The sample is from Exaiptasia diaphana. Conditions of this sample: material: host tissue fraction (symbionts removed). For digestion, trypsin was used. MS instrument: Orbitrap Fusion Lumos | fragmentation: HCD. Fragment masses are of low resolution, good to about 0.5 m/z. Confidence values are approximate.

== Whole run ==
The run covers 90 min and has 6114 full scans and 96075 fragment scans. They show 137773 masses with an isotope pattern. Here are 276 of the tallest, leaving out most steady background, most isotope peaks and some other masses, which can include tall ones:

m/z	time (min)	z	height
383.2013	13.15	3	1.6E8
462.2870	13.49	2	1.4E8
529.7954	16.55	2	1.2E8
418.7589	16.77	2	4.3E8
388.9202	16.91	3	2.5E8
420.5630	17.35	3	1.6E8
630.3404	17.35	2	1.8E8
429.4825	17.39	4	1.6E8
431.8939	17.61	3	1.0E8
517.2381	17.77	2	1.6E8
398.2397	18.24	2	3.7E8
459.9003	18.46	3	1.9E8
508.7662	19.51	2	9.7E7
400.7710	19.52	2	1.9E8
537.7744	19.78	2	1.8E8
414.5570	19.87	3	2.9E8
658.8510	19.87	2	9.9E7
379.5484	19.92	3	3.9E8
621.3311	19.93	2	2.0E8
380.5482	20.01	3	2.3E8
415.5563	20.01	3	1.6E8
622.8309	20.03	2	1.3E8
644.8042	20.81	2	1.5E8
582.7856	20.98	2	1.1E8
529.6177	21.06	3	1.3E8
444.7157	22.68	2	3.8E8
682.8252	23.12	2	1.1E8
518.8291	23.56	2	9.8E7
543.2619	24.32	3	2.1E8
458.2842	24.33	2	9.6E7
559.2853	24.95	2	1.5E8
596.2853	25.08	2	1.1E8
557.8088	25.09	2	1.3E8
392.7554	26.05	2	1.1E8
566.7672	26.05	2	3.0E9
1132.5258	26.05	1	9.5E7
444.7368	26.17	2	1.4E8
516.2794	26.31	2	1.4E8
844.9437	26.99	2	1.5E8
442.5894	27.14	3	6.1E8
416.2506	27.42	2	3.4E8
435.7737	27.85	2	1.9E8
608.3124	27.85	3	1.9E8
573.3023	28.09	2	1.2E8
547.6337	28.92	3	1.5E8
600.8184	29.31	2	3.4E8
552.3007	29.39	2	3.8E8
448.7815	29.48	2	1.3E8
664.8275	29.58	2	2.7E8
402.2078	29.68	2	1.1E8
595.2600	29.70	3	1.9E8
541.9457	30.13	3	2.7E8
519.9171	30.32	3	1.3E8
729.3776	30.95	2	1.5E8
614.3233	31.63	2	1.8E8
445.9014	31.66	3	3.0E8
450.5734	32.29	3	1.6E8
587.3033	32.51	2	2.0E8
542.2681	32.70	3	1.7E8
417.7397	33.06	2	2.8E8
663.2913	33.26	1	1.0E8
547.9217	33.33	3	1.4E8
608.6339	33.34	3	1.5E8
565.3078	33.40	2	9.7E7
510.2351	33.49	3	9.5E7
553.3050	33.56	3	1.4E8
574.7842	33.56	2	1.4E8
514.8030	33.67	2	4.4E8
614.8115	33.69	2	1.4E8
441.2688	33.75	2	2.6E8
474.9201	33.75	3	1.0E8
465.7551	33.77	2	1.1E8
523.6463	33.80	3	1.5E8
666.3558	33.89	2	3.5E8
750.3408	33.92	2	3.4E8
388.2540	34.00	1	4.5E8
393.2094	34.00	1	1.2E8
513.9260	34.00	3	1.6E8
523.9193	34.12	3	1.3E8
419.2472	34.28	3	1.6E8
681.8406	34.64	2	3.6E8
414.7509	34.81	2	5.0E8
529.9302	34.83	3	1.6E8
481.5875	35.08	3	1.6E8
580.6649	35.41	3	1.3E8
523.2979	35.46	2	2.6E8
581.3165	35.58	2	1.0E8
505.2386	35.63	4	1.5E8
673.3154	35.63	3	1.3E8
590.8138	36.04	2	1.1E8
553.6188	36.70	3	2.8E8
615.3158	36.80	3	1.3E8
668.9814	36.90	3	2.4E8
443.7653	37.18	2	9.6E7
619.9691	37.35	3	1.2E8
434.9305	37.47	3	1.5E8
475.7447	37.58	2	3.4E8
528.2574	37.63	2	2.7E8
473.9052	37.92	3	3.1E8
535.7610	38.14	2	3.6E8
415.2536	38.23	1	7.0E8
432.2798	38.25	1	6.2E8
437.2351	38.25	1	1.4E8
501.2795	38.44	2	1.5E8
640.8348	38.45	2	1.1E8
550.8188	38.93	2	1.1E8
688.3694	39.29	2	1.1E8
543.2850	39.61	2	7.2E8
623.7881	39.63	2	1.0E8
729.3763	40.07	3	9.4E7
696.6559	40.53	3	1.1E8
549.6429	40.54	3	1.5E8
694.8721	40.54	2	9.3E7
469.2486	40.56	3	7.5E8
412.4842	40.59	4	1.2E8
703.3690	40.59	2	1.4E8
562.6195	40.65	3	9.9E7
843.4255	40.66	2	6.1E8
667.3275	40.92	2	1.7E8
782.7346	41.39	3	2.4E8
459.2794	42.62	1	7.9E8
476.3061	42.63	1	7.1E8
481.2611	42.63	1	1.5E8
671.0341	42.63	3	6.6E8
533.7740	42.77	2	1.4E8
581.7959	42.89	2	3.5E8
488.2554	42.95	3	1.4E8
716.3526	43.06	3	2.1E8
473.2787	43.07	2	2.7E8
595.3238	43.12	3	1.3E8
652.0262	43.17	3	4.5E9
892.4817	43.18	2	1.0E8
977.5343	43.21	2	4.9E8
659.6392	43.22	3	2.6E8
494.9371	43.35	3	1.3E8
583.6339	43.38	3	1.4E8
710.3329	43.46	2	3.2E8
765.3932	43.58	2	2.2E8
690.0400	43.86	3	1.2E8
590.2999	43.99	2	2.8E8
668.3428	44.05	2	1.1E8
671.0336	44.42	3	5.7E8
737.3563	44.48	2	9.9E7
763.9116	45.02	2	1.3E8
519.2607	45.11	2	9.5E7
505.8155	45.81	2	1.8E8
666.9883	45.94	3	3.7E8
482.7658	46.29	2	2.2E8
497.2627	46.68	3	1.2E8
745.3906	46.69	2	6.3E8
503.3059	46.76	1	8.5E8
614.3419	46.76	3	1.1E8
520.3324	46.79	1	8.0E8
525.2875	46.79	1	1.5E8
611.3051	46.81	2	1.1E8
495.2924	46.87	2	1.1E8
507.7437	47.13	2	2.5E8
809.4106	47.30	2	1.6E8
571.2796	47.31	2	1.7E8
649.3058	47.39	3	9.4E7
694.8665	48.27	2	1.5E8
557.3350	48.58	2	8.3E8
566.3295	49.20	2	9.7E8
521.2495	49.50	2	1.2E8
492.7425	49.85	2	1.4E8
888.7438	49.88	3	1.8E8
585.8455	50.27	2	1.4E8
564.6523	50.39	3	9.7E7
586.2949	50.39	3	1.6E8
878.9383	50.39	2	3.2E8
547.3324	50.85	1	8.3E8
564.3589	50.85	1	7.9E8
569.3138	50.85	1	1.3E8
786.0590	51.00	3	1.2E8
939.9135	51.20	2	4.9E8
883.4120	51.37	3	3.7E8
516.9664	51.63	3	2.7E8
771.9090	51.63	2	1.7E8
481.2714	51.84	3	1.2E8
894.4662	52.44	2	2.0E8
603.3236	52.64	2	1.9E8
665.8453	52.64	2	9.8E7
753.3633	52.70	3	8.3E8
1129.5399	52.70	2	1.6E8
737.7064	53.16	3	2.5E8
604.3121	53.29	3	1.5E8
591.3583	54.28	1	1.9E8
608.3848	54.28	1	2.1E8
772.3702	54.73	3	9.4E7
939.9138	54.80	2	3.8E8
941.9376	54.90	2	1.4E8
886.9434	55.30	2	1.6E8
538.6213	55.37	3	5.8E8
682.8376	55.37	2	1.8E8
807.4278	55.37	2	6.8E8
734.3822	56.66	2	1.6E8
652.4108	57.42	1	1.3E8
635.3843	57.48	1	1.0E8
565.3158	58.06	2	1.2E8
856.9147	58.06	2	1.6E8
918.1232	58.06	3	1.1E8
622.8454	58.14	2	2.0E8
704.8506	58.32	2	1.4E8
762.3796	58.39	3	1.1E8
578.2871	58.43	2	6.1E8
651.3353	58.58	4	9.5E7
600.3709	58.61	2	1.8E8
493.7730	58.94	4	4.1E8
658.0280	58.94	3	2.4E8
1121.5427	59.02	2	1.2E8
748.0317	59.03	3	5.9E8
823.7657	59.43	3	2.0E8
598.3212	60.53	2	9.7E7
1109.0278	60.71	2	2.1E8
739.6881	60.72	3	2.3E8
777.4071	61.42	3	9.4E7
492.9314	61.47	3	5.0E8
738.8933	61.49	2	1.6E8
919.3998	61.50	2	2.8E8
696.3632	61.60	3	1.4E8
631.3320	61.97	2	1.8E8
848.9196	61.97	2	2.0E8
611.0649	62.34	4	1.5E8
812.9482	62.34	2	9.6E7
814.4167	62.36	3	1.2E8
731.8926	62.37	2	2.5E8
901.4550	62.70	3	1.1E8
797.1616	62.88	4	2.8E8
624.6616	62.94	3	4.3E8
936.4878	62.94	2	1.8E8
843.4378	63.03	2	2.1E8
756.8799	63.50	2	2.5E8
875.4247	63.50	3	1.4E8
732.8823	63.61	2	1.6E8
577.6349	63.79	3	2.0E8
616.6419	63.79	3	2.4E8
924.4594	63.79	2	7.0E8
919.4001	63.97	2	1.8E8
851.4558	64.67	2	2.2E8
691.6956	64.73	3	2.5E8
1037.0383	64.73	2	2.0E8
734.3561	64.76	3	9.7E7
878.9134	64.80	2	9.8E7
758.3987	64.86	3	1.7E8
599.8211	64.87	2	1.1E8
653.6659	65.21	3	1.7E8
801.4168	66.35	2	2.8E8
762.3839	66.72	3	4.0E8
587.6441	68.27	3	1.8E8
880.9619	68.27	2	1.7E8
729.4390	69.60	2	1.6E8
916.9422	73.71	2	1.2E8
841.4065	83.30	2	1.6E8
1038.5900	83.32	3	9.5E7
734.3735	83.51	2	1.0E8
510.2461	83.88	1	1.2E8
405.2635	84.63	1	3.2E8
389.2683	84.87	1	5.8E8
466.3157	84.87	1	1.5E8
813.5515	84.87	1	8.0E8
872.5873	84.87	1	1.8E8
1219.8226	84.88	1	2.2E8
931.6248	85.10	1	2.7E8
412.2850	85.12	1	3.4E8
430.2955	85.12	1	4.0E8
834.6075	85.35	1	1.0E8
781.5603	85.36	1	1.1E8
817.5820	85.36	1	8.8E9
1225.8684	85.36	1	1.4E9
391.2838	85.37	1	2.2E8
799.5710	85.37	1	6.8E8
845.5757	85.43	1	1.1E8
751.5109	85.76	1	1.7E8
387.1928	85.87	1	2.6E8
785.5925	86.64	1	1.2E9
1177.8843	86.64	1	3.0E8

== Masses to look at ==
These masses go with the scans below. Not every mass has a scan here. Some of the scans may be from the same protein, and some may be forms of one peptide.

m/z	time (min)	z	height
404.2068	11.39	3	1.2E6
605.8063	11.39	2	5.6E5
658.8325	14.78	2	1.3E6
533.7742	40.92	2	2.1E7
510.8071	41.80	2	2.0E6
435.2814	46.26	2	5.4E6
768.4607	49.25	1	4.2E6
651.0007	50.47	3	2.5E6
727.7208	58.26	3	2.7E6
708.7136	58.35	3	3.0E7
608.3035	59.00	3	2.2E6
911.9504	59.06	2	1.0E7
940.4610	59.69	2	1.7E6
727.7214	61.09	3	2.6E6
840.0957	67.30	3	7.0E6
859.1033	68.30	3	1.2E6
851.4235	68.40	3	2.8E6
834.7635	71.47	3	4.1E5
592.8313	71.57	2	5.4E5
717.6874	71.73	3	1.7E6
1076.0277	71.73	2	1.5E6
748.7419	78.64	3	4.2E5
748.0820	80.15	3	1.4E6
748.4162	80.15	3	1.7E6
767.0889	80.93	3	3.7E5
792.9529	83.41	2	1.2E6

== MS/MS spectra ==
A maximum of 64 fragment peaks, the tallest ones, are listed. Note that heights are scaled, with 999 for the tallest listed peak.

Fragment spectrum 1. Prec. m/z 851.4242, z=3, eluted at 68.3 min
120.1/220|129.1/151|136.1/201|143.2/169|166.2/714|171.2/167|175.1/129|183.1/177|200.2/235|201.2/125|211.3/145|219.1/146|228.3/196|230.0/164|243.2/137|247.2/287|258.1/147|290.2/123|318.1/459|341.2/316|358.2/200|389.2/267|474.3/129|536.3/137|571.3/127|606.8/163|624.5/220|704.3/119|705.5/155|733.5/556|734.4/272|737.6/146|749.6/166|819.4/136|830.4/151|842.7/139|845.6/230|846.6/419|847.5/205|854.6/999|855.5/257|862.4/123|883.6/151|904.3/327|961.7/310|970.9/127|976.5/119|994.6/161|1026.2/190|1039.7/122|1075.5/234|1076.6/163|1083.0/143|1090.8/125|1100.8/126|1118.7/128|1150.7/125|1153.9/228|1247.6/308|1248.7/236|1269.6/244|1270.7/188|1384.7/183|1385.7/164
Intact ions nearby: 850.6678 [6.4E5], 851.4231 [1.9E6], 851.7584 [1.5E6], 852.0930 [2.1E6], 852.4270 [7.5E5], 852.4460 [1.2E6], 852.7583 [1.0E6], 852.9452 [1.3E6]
Fragment annotation:
175.1,y(1)+ +R
733.5,y(5)+
846.6,y(6)+ +L
1075.5,y(8)+ +ND
606.8,y(9)++ +H
1269.6,y(10)+ +G
1384.7,y(11)+ +D
749.6,y(12)++ +I
854.6,y(14)++ +PL
904.3,y(15)++ +V
1026.2,y(17)++ +ED
1083.0,y(18)++ +L
1153.9,y(20)++ +AA
247.2,b(2)+ +VM[+15.9949]
318.1,b(3)+ +A
389.2,b(4)+ +A
1150.7,b(11)-H2O+
219.1,a(2)+
290.2,a(3)+
474.3,a(5)+
961.7,y(7)+ or y(16)++
120.1,imm. F
734.4,y(5)+ M+1
847.5,y(6)+ M+1
1076.6,y(8)+ M+1
1270.7,y(10)+ M+1
1385.7,y(11)+ M+1
Candidates, best first:
1. VM[+15.9949]AALEDVPLIDGHNDLPWQFR (secure, 99%)

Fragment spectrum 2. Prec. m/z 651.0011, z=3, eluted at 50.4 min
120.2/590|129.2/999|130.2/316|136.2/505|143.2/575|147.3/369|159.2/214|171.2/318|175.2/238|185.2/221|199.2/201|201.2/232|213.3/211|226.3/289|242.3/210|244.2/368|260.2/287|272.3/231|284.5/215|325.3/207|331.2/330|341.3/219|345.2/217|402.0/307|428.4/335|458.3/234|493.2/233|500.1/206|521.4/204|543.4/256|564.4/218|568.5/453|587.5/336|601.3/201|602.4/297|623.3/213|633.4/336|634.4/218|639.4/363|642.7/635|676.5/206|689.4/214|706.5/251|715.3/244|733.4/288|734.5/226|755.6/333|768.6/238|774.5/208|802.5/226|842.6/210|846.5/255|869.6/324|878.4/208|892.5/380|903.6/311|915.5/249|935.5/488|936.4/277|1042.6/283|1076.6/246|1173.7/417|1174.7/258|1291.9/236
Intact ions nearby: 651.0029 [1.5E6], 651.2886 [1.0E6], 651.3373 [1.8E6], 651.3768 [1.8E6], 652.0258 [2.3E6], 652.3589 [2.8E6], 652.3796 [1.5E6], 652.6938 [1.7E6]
Fragment annotation:
175.2,y(1)+ +R
272.3,y(2)+ +P
428.4,y(4)+ +GV
543.4,y(5)+ +D
706.5,y(6)+ +Y
878.4,y(8)+ +GD
935.5,y(9)+ +G
733.4,b(7)+
846.5,b(8)+ +I
903.6,b(9)+ +G
623.3,b(13)++
689.4,y(6)-NH3+
715.3,b(7)-H2O+
136.2,imm. Y
936.4,y(9)+ M+1
Candidates, best first:
1. KVAGVDYIGLGGDYDGVPR (secure, 99%)

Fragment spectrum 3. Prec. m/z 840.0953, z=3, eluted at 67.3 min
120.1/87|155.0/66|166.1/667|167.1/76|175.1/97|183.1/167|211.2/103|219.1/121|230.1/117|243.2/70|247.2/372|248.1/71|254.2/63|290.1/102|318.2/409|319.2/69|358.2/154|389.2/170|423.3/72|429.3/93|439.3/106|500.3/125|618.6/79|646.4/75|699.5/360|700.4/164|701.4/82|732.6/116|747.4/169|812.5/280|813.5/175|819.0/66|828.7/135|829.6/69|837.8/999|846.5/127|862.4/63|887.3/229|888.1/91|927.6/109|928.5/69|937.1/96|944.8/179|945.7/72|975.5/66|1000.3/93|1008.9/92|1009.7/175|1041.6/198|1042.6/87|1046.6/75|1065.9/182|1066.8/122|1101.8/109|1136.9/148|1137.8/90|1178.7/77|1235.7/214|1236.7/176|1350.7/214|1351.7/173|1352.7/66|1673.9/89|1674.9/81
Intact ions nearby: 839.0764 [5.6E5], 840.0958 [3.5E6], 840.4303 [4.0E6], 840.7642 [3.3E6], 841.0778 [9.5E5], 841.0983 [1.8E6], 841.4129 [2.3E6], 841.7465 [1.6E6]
Fragment annotation:
175.1,y(1)+ +R
699.5,y(5)+
812.5,y(6)+ +L
927.6,y(7)+ +D
1041.6,y(8)+ +N
1178.7,y(9)+ +H
1235.7,y(10)+ +G
618.6,y(10)++
1350.7,y(11)+ +D
732.6,y(12)++ +I
1673.9,y(14)+ +PL
837.8,y(14)++
887.3,y(15)++ +V
944.8,y(16)++ +D
1008.9,y(17)++ +E
1065.9,y(18)++ +L
1136.9,y(20)++ +AA
247.2,b(2)+ +VM[+15.9949]
318.2,b(3)+ +A
389.2,b(4)+ +A
423.3,b(8)++
828.7,y(14)-H2O++
219.1,a(2)+
290.1,a(3)+
700.4,y(5)+ M+1
813.5,y(6)+ M+1
928.5,y(7)+ M+1
1042.6,y(8)+ M+1
1236.7,y(10)+ M+1
1351.7,y(11)+ M+1
1674.9,y(14)+ M+1
Candidates, best first:
1. VM[+15.9949]AALEDVPLIDGHNDLPWQLR (secure, 99%)

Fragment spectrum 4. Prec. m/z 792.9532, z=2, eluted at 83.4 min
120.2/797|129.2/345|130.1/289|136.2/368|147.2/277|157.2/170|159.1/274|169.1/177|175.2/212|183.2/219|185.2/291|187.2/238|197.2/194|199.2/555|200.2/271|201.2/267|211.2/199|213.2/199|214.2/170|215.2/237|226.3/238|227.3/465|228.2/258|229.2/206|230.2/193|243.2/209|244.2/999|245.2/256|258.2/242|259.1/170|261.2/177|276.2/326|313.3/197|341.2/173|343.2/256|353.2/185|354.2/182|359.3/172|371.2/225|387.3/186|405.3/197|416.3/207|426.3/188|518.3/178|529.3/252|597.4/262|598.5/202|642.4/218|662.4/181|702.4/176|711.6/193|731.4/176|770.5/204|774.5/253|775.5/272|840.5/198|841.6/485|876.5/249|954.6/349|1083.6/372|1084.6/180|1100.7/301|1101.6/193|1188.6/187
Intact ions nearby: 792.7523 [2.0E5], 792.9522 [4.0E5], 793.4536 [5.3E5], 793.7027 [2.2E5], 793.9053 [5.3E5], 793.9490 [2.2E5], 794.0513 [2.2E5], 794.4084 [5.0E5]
Fragment annotation:
147.2,y(1)+ +K
244.2,y(2)+ +P
359.3,y(3)+ +D
416.3,y(4)+ +G
529.3,y(5)+ +L
642.4,y(6)+ +L
770.5,y(7)+ +Q
841.6,y(8)+ +A
954.6,y(9)+ +L
1083.6,y(10)+ +E
227.3,b(2)+ +LL
129.2,y(1)-H2O+
226.3,y(2)-H2O+
341.2,y(3)-H2O+
199.2,a(2)+
120.2,imm. F
1084.6,y(10)+ M+1
Candidates, best first:
1. LLFQELAQLLGDPK (secure, 99%)

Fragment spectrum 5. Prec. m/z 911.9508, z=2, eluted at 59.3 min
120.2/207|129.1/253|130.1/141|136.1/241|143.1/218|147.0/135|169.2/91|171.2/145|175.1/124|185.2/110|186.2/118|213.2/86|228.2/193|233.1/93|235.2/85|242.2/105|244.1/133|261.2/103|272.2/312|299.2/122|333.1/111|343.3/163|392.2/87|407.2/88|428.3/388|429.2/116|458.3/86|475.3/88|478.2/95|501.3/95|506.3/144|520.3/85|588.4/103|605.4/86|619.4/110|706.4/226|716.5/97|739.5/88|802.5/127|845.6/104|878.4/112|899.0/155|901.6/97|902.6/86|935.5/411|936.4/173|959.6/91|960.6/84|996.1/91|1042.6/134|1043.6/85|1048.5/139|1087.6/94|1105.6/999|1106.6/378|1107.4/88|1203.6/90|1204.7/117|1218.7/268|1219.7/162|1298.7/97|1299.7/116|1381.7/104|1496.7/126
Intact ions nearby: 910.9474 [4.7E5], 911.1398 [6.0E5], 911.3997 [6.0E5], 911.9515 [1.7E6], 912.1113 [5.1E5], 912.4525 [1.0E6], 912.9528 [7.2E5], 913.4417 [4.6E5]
Relative to scan 2, the neutral mass is about 128.09 Da lighter. Recurring here: that scan's y(1)+, y(2)+, y(4)+, y(6)+, y(8)+ and y(9)+. Moved by the same mass: scan 2's b(7)+ to 605.4 (b(6)+ here).
Fragment annotation:
175.1,y(1)+ +R
272.2,y(2)+ +P
428.3,y(4)+ +GV
706.4,y(6)+ +YD
878.4,y(8)+ +GD
935.5,y(9)+ +G
1048.5,y(10)+ +L
1105.6,y(11)+ +G
1218.7,y(12)+ +I
1381.7,y(13)+ +Y
1496.7,y(14)+ +D
171.2,b(2)+ +VA
228.2,b(3)+ +G
605.4,b(6)+ +VDY
1087.6,y(11)-H2O+
143.1,a(2)+
299.2,a(4)+
136.1,imm. Y
429.2,y(4)+ M+1
936.4,y(9)+ M+1
1106.6,y(11)+ M+1
1219.7,y(12)+ M+1
Candidates, best first:
1. VAGVDYIGLGGDYDGVPR (secure, 99%)

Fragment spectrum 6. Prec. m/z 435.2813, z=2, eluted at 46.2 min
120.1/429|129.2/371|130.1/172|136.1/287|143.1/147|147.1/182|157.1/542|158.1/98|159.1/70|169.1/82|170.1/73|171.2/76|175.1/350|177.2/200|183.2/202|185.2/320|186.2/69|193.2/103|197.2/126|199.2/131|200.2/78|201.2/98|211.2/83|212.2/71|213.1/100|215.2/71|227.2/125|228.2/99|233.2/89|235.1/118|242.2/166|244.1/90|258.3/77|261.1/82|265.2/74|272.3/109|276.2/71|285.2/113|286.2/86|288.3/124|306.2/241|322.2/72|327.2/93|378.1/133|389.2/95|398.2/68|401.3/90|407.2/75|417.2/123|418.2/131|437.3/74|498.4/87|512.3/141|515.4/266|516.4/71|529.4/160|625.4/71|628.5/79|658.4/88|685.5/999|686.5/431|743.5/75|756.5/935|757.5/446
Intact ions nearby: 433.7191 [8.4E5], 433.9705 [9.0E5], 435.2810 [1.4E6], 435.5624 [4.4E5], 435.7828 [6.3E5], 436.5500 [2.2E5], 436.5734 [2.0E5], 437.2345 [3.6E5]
Fragment annotation:
175.1,y(1)+ +R
288.3,y(2)+ +I
401.3,y(3)+ +L
515.4,y(4)+ +N
258.3,y(4)++
628.5,y(5)+ +L
685.5,y(6)+ +G
756.5,y(7)+ +A
185.2,b(2)+ +IA
242.2,b(3)+ +G
498.4,y(4)-NH3+
157.1,a(2)+ or y(1)-H2O+
516.4,y(4)+ M+1
686.5,y(6)+ M+1
757.5,y(7)+ M+1
Candidates, best first:
1. IAGLNLIR (probable, 95%)

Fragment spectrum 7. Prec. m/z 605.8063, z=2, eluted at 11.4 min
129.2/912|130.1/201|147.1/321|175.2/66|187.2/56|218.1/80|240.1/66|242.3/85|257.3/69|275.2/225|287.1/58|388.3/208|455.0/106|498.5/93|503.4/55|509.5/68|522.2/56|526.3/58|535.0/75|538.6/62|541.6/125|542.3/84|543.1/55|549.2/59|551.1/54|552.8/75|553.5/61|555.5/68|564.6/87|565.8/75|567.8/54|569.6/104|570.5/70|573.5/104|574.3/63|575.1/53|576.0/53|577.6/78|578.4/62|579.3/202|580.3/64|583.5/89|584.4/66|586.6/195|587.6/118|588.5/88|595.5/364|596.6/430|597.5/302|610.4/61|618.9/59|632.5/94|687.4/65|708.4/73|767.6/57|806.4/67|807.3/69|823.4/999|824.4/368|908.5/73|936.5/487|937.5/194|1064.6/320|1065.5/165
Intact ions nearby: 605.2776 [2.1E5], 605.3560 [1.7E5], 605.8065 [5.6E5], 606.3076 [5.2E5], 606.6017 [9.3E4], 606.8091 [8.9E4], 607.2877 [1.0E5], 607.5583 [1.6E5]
Fragment annotation:
147.1,y(1)+ +K
275.2,y(2)+ +K
388.3,y(3)+ +I
503.4,y(4)+ +D
632.5,y(5)+ +E
579.3,b(5)+
708.4,b(6)+ +E
823.4,b(7)+ +D
936.5,b(8)+ +I
1064.6,b(9)+ +K
257.3,y(2)-H2O+
806.4,b(7)-NH3+
129.2,a(1)+
596.6,precursor-H2O++
580.3,b(5)+ M+1
824.4,b(7)+ M+1
937.5,b(8)+ M+1
1065.5,b(9)+ M+1
Candidates, best first:
1. RGYSDEDIKK (secure, 99%)

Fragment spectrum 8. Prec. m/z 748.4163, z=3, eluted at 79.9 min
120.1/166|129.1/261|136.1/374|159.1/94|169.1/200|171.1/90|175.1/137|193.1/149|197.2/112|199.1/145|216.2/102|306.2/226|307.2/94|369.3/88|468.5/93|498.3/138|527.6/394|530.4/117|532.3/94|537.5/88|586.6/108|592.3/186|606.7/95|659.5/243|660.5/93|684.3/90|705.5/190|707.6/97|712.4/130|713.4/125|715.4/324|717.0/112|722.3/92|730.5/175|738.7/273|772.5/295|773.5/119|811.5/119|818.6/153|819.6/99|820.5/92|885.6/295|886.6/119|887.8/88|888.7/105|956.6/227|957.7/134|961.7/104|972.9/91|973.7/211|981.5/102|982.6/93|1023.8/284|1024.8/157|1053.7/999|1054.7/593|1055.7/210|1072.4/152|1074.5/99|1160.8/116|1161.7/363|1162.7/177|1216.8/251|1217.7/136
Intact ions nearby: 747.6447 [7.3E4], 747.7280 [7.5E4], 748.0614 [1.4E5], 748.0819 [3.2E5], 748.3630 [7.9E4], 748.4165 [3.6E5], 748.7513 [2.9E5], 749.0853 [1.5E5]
Fragment annotation:
175.1,y(1)+ +R
530.4,y(4)+ +ELL
659.5,y(5)+ +E
772.5,y(6)+ +L
885.6,y(7)+ +L
956.6,y(8)+ +A
1053.7,y(9)+ +P
527.6,y(9)++
1216.8,y(10)+ +Y
1023.8,y(18)++
1072.4,y(19)++ +P
715.4,y(19)+++
197.2,b(2)+ +VP
468.5,b(5)+ +TGL
712.4,b(7)+ +ED
811.5,b(8)+ +V
707.6,y(12)-H2O++
169.1,a(2)+
136.1,imm. Y
660.5,y(5)+ M+1
773.5,y(6)+ M+1
886.6,y(7)+ M+1
957.7,y(8)+ M+1
1054.7,y(9)+ M+1
1217.7,y(10)+ M+1
Candidates, best first:
1. VPTGLEDVSKYPALLEELLR with an M+1 precursor (secure, 99%)

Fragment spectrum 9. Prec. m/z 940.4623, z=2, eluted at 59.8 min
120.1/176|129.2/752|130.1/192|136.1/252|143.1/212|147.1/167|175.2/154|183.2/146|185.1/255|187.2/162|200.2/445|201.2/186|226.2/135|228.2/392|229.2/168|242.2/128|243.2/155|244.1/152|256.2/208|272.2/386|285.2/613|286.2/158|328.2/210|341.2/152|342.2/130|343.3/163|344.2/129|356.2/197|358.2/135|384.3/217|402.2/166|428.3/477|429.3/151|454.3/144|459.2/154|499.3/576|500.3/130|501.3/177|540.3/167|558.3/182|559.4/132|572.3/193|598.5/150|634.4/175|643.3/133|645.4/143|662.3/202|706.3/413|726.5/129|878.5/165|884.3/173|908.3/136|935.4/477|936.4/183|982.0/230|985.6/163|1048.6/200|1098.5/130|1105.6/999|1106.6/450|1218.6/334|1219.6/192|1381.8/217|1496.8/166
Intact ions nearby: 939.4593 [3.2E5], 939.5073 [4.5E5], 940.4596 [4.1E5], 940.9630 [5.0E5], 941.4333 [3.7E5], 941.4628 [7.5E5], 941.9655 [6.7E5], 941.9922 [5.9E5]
Relative to scan 5, the neutral mass is about 57.02 Da heavier. Recurring here: scan 5's y(6)+, y(8)+, y(9)+, y(10)+, y(11)+, y(12)+, y(13)+ and y(14)+. Moved by the same mass: that scan's b(2)+ to 228.2, b(3)+ to 285.2, b(6)+ to 662.3.
Fragment annotation:
175.2,y(1)+ +R
272.2,y(2)+ +P
428.3,y(4)+ +GV
706.3,y(6)+ +YD
878.5,y(8)+ +GD
935.4,y(9)+ +G
1048.6,y(10)+ +L
1105.6,y(11)+ +G
1218.6,y(12)+ +I
1381.8,y(13)+ +Y
1496.8,y(14)+ +D
228.2,b(2)+ +[+57.0215]-VA
285.2,b(3)+ +G
384.3,b(4)+ +V
499.3,b(5)+ +D
662.3,b(6)+ +Y
645.4,b(6)-NH3+
129.2,a(1)+
200.2,a(2)+
356.2,a(4)+
634.4,a(6)+
136.1,imm. Y
429.3,y(4)+ M+1
500.3,b(5)+ M+1
936.4,y(9)+ M+1
1106.6,y(11)+ M+1
1219.6,y(12)+ M+1
Candidates, best first:
1. [+57.0215]-VAGVDYIGLGGDYDGVPR (favoured, 70%)
2. something unlisted (outside chance, 30%)

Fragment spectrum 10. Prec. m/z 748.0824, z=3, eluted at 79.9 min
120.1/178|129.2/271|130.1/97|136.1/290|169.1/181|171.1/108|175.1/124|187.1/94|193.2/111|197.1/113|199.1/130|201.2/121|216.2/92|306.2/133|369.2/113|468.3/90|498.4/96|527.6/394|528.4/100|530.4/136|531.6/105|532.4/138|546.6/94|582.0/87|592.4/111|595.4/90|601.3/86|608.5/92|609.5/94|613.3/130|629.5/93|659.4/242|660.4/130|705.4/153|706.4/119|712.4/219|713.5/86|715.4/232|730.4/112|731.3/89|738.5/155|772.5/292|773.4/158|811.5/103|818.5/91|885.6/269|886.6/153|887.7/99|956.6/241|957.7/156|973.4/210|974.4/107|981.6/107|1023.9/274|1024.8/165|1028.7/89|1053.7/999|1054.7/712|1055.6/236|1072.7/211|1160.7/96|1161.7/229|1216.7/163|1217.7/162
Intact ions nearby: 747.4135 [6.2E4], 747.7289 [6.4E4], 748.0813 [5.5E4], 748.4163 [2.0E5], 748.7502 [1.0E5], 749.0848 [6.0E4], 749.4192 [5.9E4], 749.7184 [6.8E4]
Fragment annotation:
175.1,y(1)+ +R
201.2,y(3)++ +LL
530.4,y(4)+ +E
659.4,y(5)+ +E
772.5,y(6)+ +L
885.6,y(7)+ +L
956.6,y(8)+ +A
1053.7,y(9)+ +P
527.6,y(9)++
1216.7,y(10)+ +Y
973.4,y(17)++
1023.9,y(18)++ +T
715.4,y(19)+++ +P
197.1,b(2)+ +VP
468.3,b(5)+ +TGL
712.4,b(7)+ +ED
811.5,b(8)+ +V
595.4,b(11)++ +SKY
169.1,a(2)+
136.1,imm. Y
660.4,y(5)+ M+1
713.5,b(7)+ M+1
773.4,y(6)+ M+1
886.6,y(7)+ M+1
957.7,y(8)+ M+1
1054.7,y(9)+ M+1
Candidates, best first:
1. VPTGLEDVSKYPALLEELLR (secure, 99%)

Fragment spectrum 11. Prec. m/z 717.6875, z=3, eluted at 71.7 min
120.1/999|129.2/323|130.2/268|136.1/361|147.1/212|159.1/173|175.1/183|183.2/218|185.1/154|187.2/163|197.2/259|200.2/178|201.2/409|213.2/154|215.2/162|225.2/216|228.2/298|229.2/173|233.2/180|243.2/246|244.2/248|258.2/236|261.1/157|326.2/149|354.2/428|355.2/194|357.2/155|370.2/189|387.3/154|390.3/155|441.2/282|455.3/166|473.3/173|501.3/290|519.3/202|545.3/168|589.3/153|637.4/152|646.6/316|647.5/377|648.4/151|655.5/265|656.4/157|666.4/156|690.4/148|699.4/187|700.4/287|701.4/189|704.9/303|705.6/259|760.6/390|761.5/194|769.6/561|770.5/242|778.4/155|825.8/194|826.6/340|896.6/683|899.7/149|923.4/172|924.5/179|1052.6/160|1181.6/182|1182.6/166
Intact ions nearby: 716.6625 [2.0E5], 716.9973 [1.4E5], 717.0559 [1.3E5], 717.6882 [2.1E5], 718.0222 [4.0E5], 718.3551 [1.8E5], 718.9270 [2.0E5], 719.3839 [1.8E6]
Fragment annotation:
147.1,y(1)+ +K
519.3,y(4)+ +DEQ
647.5,y(5)+ +K
760.6,y(6)+ +I
923.4,y(7)+ +Y
1052.6,y(8)+ +E
1181.6,y(9)+ +E
655.5,y(10)++ +Q
704.9,y(11)++ +V
769.6,y(12)++ +E
899.7,y(14)++ +FL
225.2,b(2)+ +[-17.0265]-QL
354.2,b(3)+ +E
501.3,b(4)+ +F
129.2,y(1)-H2O+
258.2,y(2)-NH3+
387.3,y(3)-NH3+
646.6,y(10)-H2O++
197.2,a(2)+
326.2,a(3)+
120.1,imm. F
136.1,imm. Y
648.4,y(5)+ M+1
761.5,y(6)+ M+1
1182.6,y(9)+ M+1
Candidates, best first:
1. [-17.0265]-QLEFLEVQEEYIKDEQK (secure, 99%)

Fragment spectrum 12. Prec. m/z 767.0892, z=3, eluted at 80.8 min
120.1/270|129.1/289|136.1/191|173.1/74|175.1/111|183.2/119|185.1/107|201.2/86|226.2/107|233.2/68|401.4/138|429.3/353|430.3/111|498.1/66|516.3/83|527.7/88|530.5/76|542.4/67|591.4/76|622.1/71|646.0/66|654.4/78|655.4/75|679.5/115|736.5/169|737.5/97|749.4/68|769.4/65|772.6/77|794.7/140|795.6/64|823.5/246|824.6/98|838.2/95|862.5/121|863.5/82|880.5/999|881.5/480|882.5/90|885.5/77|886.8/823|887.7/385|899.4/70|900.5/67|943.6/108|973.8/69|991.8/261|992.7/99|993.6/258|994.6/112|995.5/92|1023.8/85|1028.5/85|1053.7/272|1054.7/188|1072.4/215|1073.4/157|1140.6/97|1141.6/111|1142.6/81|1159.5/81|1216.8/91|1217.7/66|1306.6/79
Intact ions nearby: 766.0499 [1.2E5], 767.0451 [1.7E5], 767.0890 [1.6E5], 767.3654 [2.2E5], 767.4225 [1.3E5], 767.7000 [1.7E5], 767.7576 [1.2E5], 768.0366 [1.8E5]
Compared with scan 10, this peptide measures about 57.02 Da heavier. Recurring here: that scan's y(1)+, y(3)++, y(4)+, y(6)+, y(9)+, y(10)+ and y(18)++. Shifted by that mass: that scan's b(7)+ to 769.4.
Fragment annotation:
175.1,y(1)+ +R
401.4,y(3)+ +LL
201.2,y(3)++
530.5,y(4)+ +E
772.6,y(6)+ +LE
1053.7,y(9)+ +PAL
1216.8,y(10)+ +Y
823.5,y(14)++
1023.8,y(18)++
1072.4,y(19)++ +P
654.4,b(6)+
769.4,b(7)+ +D
542.4,b(10)++ +VSK
129.1,a(1)+
226.2,a(2)+
136.1,imm. Y
1054.7,y(9)+ M+1
1217.7,y(10)+ M+1
Candidates, best first:
1. [+57.0215]-VPTGLEDVSKYPALLEELLR (probable, 90%)

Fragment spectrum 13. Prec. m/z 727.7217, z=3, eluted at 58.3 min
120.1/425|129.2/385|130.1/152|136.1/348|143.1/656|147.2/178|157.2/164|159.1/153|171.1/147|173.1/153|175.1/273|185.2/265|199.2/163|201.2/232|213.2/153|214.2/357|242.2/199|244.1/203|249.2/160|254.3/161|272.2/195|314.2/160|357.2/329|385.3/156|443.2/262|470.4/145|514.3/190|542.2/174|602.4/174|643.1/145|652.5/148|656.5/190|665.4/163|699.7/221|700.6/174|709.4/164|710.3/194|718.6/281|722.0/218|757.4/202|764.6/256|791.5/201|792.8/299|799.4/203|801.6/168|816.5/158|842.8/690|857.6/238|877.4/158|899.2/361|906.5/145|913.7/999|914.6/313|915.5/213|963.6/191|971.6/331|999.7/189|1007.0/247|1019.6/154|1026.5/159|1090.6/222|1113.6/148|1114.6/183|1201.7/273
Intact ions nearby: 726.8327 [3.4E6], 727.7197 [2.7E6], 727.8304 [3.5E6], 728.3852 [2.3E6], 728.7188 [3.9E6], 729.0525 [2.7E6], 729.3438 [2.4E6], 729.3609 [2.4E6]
Fragment annotation:
175.1,y(1)+ +R
791.5,y(7)+
906.5,y(8)+ +D
1019.6,y(9)+ +I
1090.6,y(10)+ +A
643.1,y(11)++ +H[+57.0215]
764.6,y(14)++ +EGG
842.8,y(16)++ +GV
899.2,y(17)++ +I
185.2,b(2)+ +IA
272.2,b(3)+ +S
385.3,b(4)+ +L
254.3,b(3)-H2O+
244.1,a(3)+
470.4,a(5)+
157.2,a(2)+ or y(1)-H2O+
722.0,precursor-H2O+++
Candidates, best first:
1. IASLIGVEGGH[+57.0215]AIDSSLDTLR (favoured, 70%)
2. something unlisted (outside chance, 30%)

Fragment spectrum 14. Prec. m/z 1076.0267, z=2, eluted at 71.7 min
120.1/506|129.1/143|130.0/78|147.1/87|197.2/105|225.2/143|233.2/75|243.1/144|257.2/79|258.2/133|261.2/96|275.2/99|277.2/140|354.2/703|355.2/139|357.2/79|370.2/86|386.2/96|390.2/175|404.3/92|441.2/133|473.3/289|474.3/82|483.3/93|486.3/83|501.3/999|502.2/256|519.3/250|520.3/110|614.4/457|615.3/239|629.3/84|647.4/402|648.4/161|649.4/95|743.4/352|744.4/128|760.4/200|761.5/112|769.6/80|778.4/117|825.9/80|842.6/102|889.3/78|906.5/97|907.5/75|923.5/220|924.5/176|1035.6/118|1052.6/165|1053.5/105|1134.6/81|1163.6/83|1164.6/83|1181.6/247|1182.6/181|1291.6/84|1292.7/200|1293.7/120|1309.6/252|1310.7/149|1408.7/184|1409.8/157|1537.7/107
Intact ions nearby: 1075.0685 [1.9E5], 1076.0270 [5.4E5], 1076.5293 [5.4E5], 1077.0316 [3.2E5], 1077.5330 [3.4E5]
The same neutral mass as scan 11, at another charge and at about the same time. The peaks in common include scan 11's y(1)+, y(4)+, y(5)+, y(6)+, y(7)+, y(8)+, y(9)+ and y(12)++.
Fragment annotation:
147.1,y(1)+ +K
275.2,y(2)+ +Q
404.3,y(3)+ +E
519.3,y(4)+ +D
647.4,y(5)+ +K
760.4,y(6)+ +I
923.5,y(7)+ +Y
1052.6,y(8)+ +E
1181.6,y(9)+ +E
1309.6,y(10)+ +Q
1408.7,y(11)+ +V
1537.7,y(12)+ +E
769.6,y(12)++
825.9,y(13)++ +L
225.2,b(2)+ +[-17.0265]-QL
354.2,b(3)+ +E
501.3,b(4)+ +F
614.4,b(5)+ +L
743.4,b(6)+ +E
842.6,b(7)+ +V
129.1,y(1)-H2O+
257.2,y(2)-H2O+
258.2,y(2)-NH3+
386.2,y(3)-H2O+
629.3,y(5)-H2O+
906.5,y(7)-NH3+
1035.6,y(8)-NH3+
1163.6,y(9)-H2O+
1164.6,y(9)-NH3+
1291.6,y(10)-H2O+
1292.7,y(10)-NH3+
483.3,b(4)-H2O+
197.2,a(2)+
473.3,a(4)+
120.1,imm. F
355.2,b(3)+ M+1
520.3,y(4)+ M+1
615.3,b(5)+ M+1
648.4,y(5)+ M+1
744.4,b(6)+ M+1
761.5,y(6)+ M+1
1053.5,y(8)+ M+1
1182.6,y(9)+ M+1
1293.7,y(10)-NH3+ M+1
1310.7,y(10)+ M+1
1409.8,y(11)+ M+1
Candidates, best first:
1. [-17.0265]-QLEFLEVQEEYIKDEQK (secure, 99%)

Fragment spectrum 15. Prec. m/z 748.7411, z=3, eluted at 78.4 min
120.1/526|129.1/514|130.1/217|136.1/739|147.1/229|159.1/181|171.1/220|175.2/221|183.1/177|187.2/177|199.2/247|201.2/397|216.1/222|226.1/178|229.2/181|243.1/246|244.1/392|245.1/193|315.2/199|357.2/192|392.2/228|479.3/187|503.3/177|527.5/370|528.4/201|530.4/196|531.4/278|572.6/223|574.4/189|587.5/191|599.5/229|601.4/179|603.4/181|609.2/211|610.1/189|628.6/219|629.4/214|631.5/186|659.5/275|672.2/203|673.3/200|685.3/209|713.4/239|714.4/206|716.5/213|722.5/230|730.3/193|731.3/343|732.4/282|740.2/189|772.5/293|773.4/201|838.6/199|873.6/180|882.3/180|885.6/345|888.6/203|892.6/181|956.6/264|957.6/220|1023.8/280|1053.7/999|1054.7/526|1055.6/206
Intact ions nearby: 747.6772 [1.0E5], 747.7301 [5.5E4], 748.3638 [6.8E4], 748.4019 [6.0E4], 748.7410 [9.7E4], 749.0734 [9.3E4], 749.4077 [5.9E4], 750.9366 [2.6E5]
Fragment annotation:
175.2,y(1)+ +R
201.2,y(3)++ +LL
530.4,y(4)+ +E
659.5,y(5)+ +E
772.5,y(6)+ +L
885.6,y(7)+ +L
956.6,y(8)+ +A
1053.7,y(9)+ +P
527.5,y(9)++
609.2,y(10)++ +Y
716.5,y(12)++ +SK
1023.8,y(18)++
199.2,b(2)+ +TP
357.2,b(4)+ +TG
587.5,b(11)-H2O++
171.1,a(2)+
136.1,imm. Y
1054.7,y(9)+ M+1
Candidates, best first:
1. TPTGLEDVSKYPALLEELLR (secure, 99%)

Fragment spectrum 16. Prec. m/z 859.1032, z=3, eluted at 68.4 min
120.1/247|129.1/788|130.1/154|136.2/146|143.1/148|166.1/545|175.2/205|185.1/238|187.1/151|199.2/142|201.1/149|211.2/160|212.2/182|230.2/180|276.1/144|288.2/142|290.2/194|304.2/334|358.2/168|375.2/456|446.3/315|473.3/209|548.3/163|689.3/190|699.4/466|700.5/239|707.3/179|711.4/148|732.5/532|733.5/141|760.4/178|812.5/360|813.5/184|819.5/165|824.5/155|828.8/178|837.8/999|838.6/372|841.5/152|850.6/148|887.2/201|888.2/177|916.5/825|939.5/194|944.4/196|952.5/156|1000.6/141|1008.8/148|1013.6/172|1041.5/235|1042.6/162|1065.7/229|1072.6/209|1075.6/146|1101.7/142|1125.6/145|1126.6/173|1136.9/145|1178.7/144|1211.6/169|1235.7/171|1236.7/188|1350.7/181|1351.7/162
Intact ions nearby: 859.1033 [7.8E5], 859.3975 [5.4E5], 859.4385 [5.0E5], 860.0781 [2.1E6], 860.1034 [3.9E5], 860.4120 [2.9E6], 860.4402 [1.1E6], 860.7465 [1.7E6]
Against scan 3, the neutral mass is about 57.02 Da heavier. The peaks in common include that scan's y(10)+, y(11)+, y(12)++, y(14)++, y(15)++, y(16)++, y(18)++ and y(20)++. Moved by the same mass: scan 3's b(2)+ to 304.2, b(3)+ to 375.2, b(4)+ to 446.3.
Fragment annotation:
175.2,y(1)+ +R
288.2,y(2)+ +L
699.4,y(5)+ +PWQ
812.5,y(6)+ +L
1041.5,y(8)+ +ND
1178.7,y(9)+ +H
1235.7,y(10)+ +G
1350.7,y(11)+ +D
732.5,y(12)++ +I
837.8,y(14)++ +PL
887.2,y(15)++ +V
944.4,y(16)++ +D
1065.7,y(18)++ +LE
1136.9,y(20)++ +AA
304.2,b(2)+ +[+57.0215]-VM[+15.9949]
375.2,b(3)+ +A
446.3,b(4)+ +A
129.1,a(1)+
276.1,a(2)+
700.5,y(5)+ M+1
813.5,y(6)+ M+1
1042.6,y(8)+ M+1
1351.7,y(11)+ M+1
Candidates, best first:
1. [+57.0215]-VM[+15.9949]AALEDVPLIDGHNDLPWQLR (probable, 85%)
2. something unlisted (outside chance, 15%)

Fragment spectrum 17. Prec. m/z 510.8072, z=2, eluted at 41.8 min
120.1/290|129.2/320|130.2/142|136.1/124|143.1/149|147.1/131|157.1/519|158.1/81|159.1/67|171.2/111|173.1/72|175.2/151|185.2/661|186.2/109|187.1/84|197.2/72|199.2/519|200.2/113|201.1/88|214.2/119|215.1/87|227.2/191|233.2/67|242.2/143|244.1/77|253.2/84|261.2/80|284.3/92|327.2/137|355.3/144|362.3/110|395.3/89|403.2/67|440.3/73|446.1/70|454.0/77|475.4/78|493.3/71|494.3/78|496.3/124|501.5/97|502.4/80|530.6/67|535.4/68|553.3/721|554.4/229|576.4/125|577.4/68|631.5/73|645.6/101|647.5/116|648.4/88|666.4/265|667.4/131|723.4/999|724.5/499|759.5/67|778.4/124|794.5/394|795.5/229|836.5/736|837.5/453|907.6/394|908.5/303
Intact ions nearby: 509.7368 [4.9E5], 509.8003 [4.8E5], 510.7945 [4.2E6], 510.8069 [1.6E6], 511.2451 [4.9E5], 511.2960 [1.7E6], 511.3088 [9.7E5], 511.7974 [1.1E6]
Fragment annotation:
147.1,y(1)+ +K
261.2,y(2)+ +N
362.3,y(3)+ +T
475.4,y(4)+ +I
576.4,y(5)+ +T
647.5,y(6)+ +A
794.5,y(7)+ +F
907.6,y(8)+ +I
227.2,b(2)+ +LI
129.2,y(1)-H2O+
244.1,y(2)-NH3+
199.2,a(2)+
631.5,a(6)+
120.1,imm. F
795.5,y(7)+ M+1
Candidates, best first:
1. LIFATITNK (secure, 99%)

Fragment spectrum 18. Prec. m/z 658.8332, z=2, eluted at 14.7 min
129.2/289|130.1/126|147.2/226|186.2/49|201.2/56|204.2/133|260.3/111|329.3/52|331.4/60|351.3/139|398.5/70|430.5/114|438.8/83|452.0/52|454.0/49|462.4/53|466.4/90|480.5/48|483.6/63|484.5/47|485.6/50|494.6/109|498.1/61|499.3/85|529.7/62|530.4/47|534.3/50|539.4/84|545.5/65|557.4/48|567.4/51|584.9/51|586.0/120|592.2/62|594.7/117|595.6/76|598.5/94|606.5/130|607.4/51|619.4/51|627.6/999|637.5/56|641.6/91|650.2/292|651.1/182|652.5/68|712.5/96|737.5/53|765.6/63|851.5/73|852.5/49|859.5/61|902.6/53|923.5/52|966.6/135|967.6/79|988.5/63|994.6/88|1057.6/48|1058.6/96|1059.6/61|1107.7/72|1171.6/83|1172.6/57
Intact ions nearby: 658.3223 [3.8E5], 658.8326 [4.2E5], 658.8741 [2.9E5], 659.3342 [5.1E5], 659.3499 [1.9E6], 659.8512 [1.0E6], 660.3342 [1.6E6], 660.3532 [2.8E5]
Fragment annotation:
147.2,y(1)+ +K
204.2,y(2)+ +G
351.3,y(3)+ +F
567.4,y(5)+ +TD
737.5,y(7)+ +GL
988.5,y(9)+ +HN
329.3,b(3)+ +KAE
637.5,b(6)+ +HNG
966.6,b(9)+ +LTD
129.2,y(1)-H2O+
186.2,y(2)-H2O+
1171.6,y(11)-NH3+
619.4,b(6)-H2O+
466.4,y(4)+ or b(4)+
586.0,b(11)++ or y(11)-H2O++
650.2,precursor-H2O++
967.6,b(9)+ M+1
1172.6,y(11)-NH3+ M+1
Candidates, best first:
1. KAEHNGLTDFGK (secure, 99%)

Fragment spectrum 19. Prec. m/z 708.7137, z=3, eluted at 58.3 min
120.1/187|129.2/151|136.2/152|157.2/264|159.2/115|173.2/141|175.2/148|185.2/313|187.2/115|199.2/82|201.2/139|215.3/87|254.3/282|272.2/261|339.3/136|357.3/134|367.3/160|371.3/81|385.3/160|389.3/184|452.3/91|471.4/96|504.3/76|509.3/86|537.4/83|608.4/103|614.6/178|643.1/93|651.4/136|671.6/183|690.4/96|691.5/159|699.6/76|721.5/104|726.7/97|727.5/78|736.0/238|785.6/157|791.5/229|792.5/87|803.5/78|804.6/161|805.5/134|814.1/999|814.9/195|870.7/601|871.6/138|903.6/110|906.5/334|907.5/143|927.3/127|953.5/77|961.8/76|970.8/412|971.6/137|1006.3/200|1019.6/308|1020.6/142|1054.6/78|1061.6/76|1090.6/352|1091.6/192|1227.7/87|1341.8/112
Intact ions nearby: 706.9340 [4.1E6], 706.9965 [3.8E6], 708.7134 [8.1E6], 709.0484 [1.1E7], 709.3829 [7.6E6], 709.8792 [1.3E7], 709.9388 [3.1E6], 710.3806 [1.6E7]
Fragment annotation:
175.2,y(1)+ +R
389.3,y(3)+ +TL
504.3,y(4)+ +D
791.5,y(7)+ +SSL
906.5,y(8)+ +D
1019.6,y(9)+ +I
1090.6,y(10)+ +A
1227.7,y(11)+ +H
614.6,y(11)++
643.1,y(12)++ +G
1341.8,y(13)+ +G
671.6,y(13)++
736.0,y(14)++ +E
785.6,y(15)++ +V
814.1,y(16)++ +G
870.7,y(17)++ +I
927.3,y(18)++ +L
970.8,y(19)++ +S
1006.3,y(20)++ +A
185.2,b(2)+ +IA
272.2,b(3)+ +S
385.3,b(4)+ +L
371.3,y(3)-H2O+
961.8,y(19)-H2O++
254.3,b(3)-H2O+
367.3,b(4)-H2O+
357.3,a(4)+
157.2,a(2)+ or y(1)-H2O+
792.5,y(7)+ M+1
907.5,y(8)+ M+1
1020.6,y(9)+ M+1
1091.6,y(10)+ M+1
Candidates, best first:
1. IASLIGVEGGHAIDSSLDTLR (secure, 99%)

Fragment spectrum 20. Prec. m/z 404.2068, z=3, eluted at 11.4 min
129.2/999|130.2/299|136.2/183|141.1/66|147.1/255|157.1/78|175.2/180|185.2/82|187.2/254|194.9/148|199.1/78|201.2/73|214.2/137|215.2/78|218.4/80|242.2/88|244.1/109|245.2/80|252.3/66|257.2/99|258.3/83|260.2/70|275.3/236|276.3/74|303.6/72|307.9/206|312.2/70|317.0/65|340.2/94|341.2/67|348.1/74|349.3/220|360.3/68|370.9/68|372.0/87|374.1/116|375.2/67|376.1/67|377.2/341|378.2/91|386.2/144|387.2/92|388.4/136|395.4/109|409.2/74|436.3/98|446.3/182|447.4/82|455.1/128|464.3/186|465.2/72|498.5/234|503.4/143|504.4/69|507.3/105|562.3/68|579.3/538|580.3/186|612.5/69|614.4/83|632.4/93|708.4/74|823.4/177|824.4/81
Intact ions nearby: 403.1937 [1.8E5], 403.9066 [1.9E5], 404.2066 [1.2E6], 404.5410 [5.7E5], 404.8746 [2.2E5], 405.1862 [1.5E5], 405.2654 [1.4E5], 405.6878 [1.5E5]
Same neutral mass as scan 7, at another charge and at about the same time. Recurring here: that scan's b(5)+, b(6)+, b(7)+, y(1)+, y(2)+, y(3)+, y(4)+ and y(5)+.
Fragment annotation:
147.1,y(1)+ +K
275.3,y(2)+ +K
388.4,y(3)+ +I
194.9,y(3)++
503.4,y(4)+ +D
252.3,y(4)++
632.4,y(5)+ +E
214.2,b(2)+ +RG
377.2,b(3)+ +Y
464.3,b(4)+ +S
579.3,b(5)+ +D
708.4,b(6)+ +E
823.4,b(7)+ +D
307.9,y(5)-H2O++
360.3,b(3)-NH3+
446.3,b(4)-H2O+
562.3,b(5)-NH3+
129.2,a(1)+
349.3,a(3)+
436.3,a(4)+
136.2,imm. Y
378.2,b(3)+ M+1
465.2,b(4)+ M+1
580.3,b(5)+ M+1
824.4,b(7)+ M+1
Candidates, best first:
1. RGYSDEDIKK (secure, 99%)

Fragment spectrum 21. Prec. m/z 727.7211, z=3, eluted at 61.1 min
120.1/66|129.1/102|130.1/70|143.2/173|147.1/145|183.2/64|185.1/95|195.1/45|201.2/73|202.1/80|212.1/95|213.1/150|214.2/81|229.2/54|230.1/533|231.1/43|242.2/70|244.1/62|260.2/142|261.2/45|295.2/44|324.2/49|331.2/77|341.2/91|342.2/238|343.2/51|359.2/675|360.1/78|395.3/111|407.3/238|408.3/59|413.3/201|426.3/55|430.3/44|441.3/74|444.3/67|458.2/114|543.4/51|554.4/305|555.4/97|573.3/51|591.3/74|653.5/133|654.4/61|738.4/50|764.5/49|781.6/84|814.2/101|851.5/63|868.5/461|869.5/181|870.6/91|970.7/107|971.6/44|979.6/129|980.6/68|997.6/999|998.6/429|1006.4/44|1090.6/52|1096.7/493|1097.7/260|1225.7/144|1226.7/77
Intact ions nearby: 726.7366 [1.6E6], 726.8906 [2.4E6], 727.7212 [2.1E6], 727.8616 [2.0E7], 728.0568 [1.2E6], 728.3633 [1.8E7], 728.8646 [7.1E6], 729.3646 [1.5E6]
Fragment annotation:
147.1,y(1)+ +K
430.3,y(4)+ +PDA
543.4,y(5)+ +I
244.1,b(2)+ +KD
129.1,y(1)-H2O+
201.2,y(2)-NH3+
413.3,y(4)-NH3+
653.5,y(6)-H2O+
120.1,imm. F
Candidates, best first:
1. KDVVIGEETFYLDKIPDAK with an M+1 precursor (uncertain, 55%)
2. something unlisted (uncertain, 45%)

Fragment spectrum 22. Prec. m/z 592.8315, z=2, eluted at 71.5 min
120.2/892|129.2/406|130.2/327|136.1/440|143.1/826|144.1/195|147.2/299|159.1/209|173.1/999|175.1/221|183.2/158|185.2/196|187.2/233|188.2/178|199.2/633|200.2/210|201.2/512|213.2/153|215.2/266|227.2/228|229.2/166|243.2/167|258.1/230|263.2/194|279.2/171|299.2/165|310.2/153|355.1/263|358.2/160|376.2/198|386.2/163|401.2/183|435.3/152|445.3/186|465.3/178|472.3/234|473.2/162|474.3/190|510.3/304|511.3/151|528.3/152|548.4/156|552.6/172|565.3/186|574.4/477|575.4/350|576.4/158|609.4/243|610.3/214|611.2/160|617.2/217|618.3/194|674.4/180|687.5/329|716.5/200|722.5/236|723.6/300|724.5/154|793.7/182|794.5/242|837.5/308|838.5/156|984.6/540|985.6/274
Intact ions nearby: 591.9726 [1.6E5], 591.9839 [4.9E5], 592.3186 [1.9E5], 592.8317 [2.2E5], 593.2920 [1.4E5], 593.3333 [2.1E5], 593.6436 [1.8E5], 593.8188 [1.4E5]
Fragment annotation:
147.2,y(1)+ +K
310.2,y(2)+ +Y
510.3,y(4)+ +SL
609.4,y(5)+ +V
722.5,y(6)+ +L
837.5,y(7)+ +D
984.6,y(8)+ +F
201.2,b(2)+ +SL
129.2,y(1)-H2O+
183.2,b(2)-H2O+
445.3,b(4)-H2O+
173.1,a(2)+
435.3,a(4)+
548.4,a(5)+
120.2,imm. F
136.1,imm. Y
838.5,y(7)+ M+1
985.6,y(8)+ M+1
Candidates, best first:
1. SLFDLVSLYK (secure, 98%)

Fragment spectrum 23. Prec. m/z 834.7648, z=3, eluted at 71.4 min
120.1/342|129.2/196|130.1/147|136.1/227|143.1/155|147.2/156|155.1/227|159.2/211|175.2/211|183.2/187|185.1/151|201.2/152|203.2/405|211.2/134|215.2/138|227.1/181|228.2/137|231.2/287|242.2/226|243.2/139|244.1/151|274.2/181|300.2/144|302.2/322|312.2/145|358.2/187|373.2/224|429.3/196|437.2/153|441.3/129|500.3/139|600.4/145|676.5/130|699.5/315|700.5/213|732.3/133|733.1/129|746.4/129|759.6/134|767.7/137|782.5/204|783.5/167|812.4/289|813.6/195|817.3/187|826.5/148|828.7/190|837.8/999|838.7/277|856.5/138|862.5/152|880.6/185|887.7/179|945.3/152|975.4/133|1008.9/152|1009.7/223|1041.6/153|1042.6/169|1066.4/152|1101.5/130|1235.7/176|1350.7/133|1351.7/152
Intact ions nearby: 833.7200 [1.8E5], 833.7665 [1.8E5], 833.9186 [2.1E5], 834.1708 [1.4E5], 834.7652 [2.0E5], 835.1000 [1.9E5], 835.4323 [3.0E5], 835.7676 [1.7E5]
Relative to scan 3, the neutral mass is about 15.99 Da lighter. Shared peaks include that scan's y(1)+, y(5)+, y(6)+, y(8)+, y(10)+, y(11)+ and y(14)++. Shifted by that mass: that scan's b(2)+ to 231.2, b(3)+ to 302.2, b(4)+ to 373.2.
Fragment annotation:
175.2,y(1)+ +R
699.5,y(5)+
812.4,y(6)+ +L
1041.6,y(8)+ +ND
1235.7,y(10)+ +GH
1350.7,y(11)+ +D
837.8,y(14)++ +PLI
231.2,b(2)+ +VM
302.2,b(3)+ +A
373.2,b(4)+ +A
203.2,a(2)+
274.2,a(3)+
159.2,imm. W
813.6,y(6)+ M+1
Candidates, best first:
1. VMAALEDVPLIDGHNDLPWQLR (secure, 99%)

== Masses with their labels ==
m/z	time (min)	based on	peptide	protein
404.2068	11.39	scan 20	RGYSDEDIKK	Dipeptidase (A0A913X2F6)
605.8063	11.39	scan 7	RGYSDEDIKK	Dipeptidase (A0A913X2F6)
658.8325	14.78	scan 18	KAEHNGLTDFGK	Dipeptidase (A0A913X2F6)
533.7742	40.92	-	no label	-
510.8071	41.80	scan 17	LIFATITNK	26S proteasome regulatory subunit 6B (A0A913XEL6)
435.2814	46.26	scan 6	IAGLNLIR	Dipeptidase (A0A913X2F6)
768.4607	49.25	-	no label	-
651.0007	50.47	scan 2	KVAGVDYIGLGGDYDGVPR	Dipeptidase (A0A913X2F6)
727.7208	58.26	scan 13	IASLIGVEGGH[+57.0215]AIDSSLDTLR (uncertain)	Dipeptidase (A0A913X2F6), if the peptide is right
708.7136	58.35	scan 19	IASLIGVEGGHAIDSSLDTLR	Dipeptidase (A0A913X2F6)
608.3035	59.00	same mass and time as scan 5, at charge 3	VAGVDYIGLGGDYDGVPR	Dipeptidase (A0A913X2F6)
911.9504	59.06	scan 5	VAGVDYIGLGGDYDGVPR	Dipeptidase (A0A913X2F6)
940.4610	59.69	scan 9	[+57.0215]-VAGVDYIGLGGDYDGVPR (uncertain)	Dipeptidase (A0A913X2F6), if the peptide is right
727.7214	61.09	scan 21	KDVVIGEETFYLDKIPDAK with an M+1 precursor (uncertain)	Uncharacterized protein (A0A913Y885), if the peptide is right
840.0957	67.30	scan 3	VM[+15.9949]AALEDVPLIDGHNDLPWQLR	a variant or close relative of Dipeptidase (A0A913X2F6)
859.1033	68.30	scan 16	[+57.0215]-VM[+15.9949]AALEDVPLIDGHNDLPWQLR	a variant or close relative of Dipeptidase (A0A913X2F6)
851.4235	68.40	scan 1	VM[+15.9949]AALEDVPLIDGHNDLPWQFR	Dipeptidase (A0A913X2F6)
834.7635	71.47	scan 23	VMAALEDVPLIDGHNDLPWQLR	a variant or close relative of Dipeptidase (A0A913X2F6)
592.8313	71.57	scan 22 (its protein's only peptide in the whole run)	SLFDLVSLYK	Alternative oxidase (A0A913WZB3) (rests on one peptide)
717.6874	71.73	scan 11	[-17.0265]-QLEFLEVQEEYIKDEQK	26S proteasome regulatory subunit 6B (A0A913XEL6)
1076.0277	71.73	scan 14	[-17.0265]-QLEFLEVQEEYIKDEQK	26S proteasome regulatory subunit 6B (A0A913XEL6)
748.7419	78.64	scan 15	TPTGLEDVSKYPALLEELLR	a variant or close relative of Dipeptidase (A0A913X2F6)
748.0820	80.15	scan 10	VPTGLEDVSKYPALLEELLR	Dipeptidase (A0A913X2F6)
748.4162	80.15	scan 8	VPTGLEDVSKYPALLEELLR with an M+1 precursor	Dipeptidase (A0A913X2F6)
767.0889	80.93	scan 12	[+57.0215]-VPTGLEDVSKYPALLEELLR	Dipeptidase (A0A913X2F6)
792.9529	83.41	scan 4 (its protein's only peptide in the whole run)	LLFQELAQLLGDPK	Prosaposin-like (A0A913XC73) (rests on one peptide)

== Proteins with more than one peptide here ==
- Scans 1, 2, 3, 5, 6, 7, 8, 10, 12, 15, 16, 18, 19, 20 and 23: 10 peptides of Dipeptidase (A0A913X2F6) or of its close relatives. Scans 9 and 13 may belong here too.
- Scans 11, 14 and 17: 2 peptides of 26S proteasome regulatory subunit 6B (A0A913XEL6). These scans cover residues 38-54 and 331-339 of its 406 residues.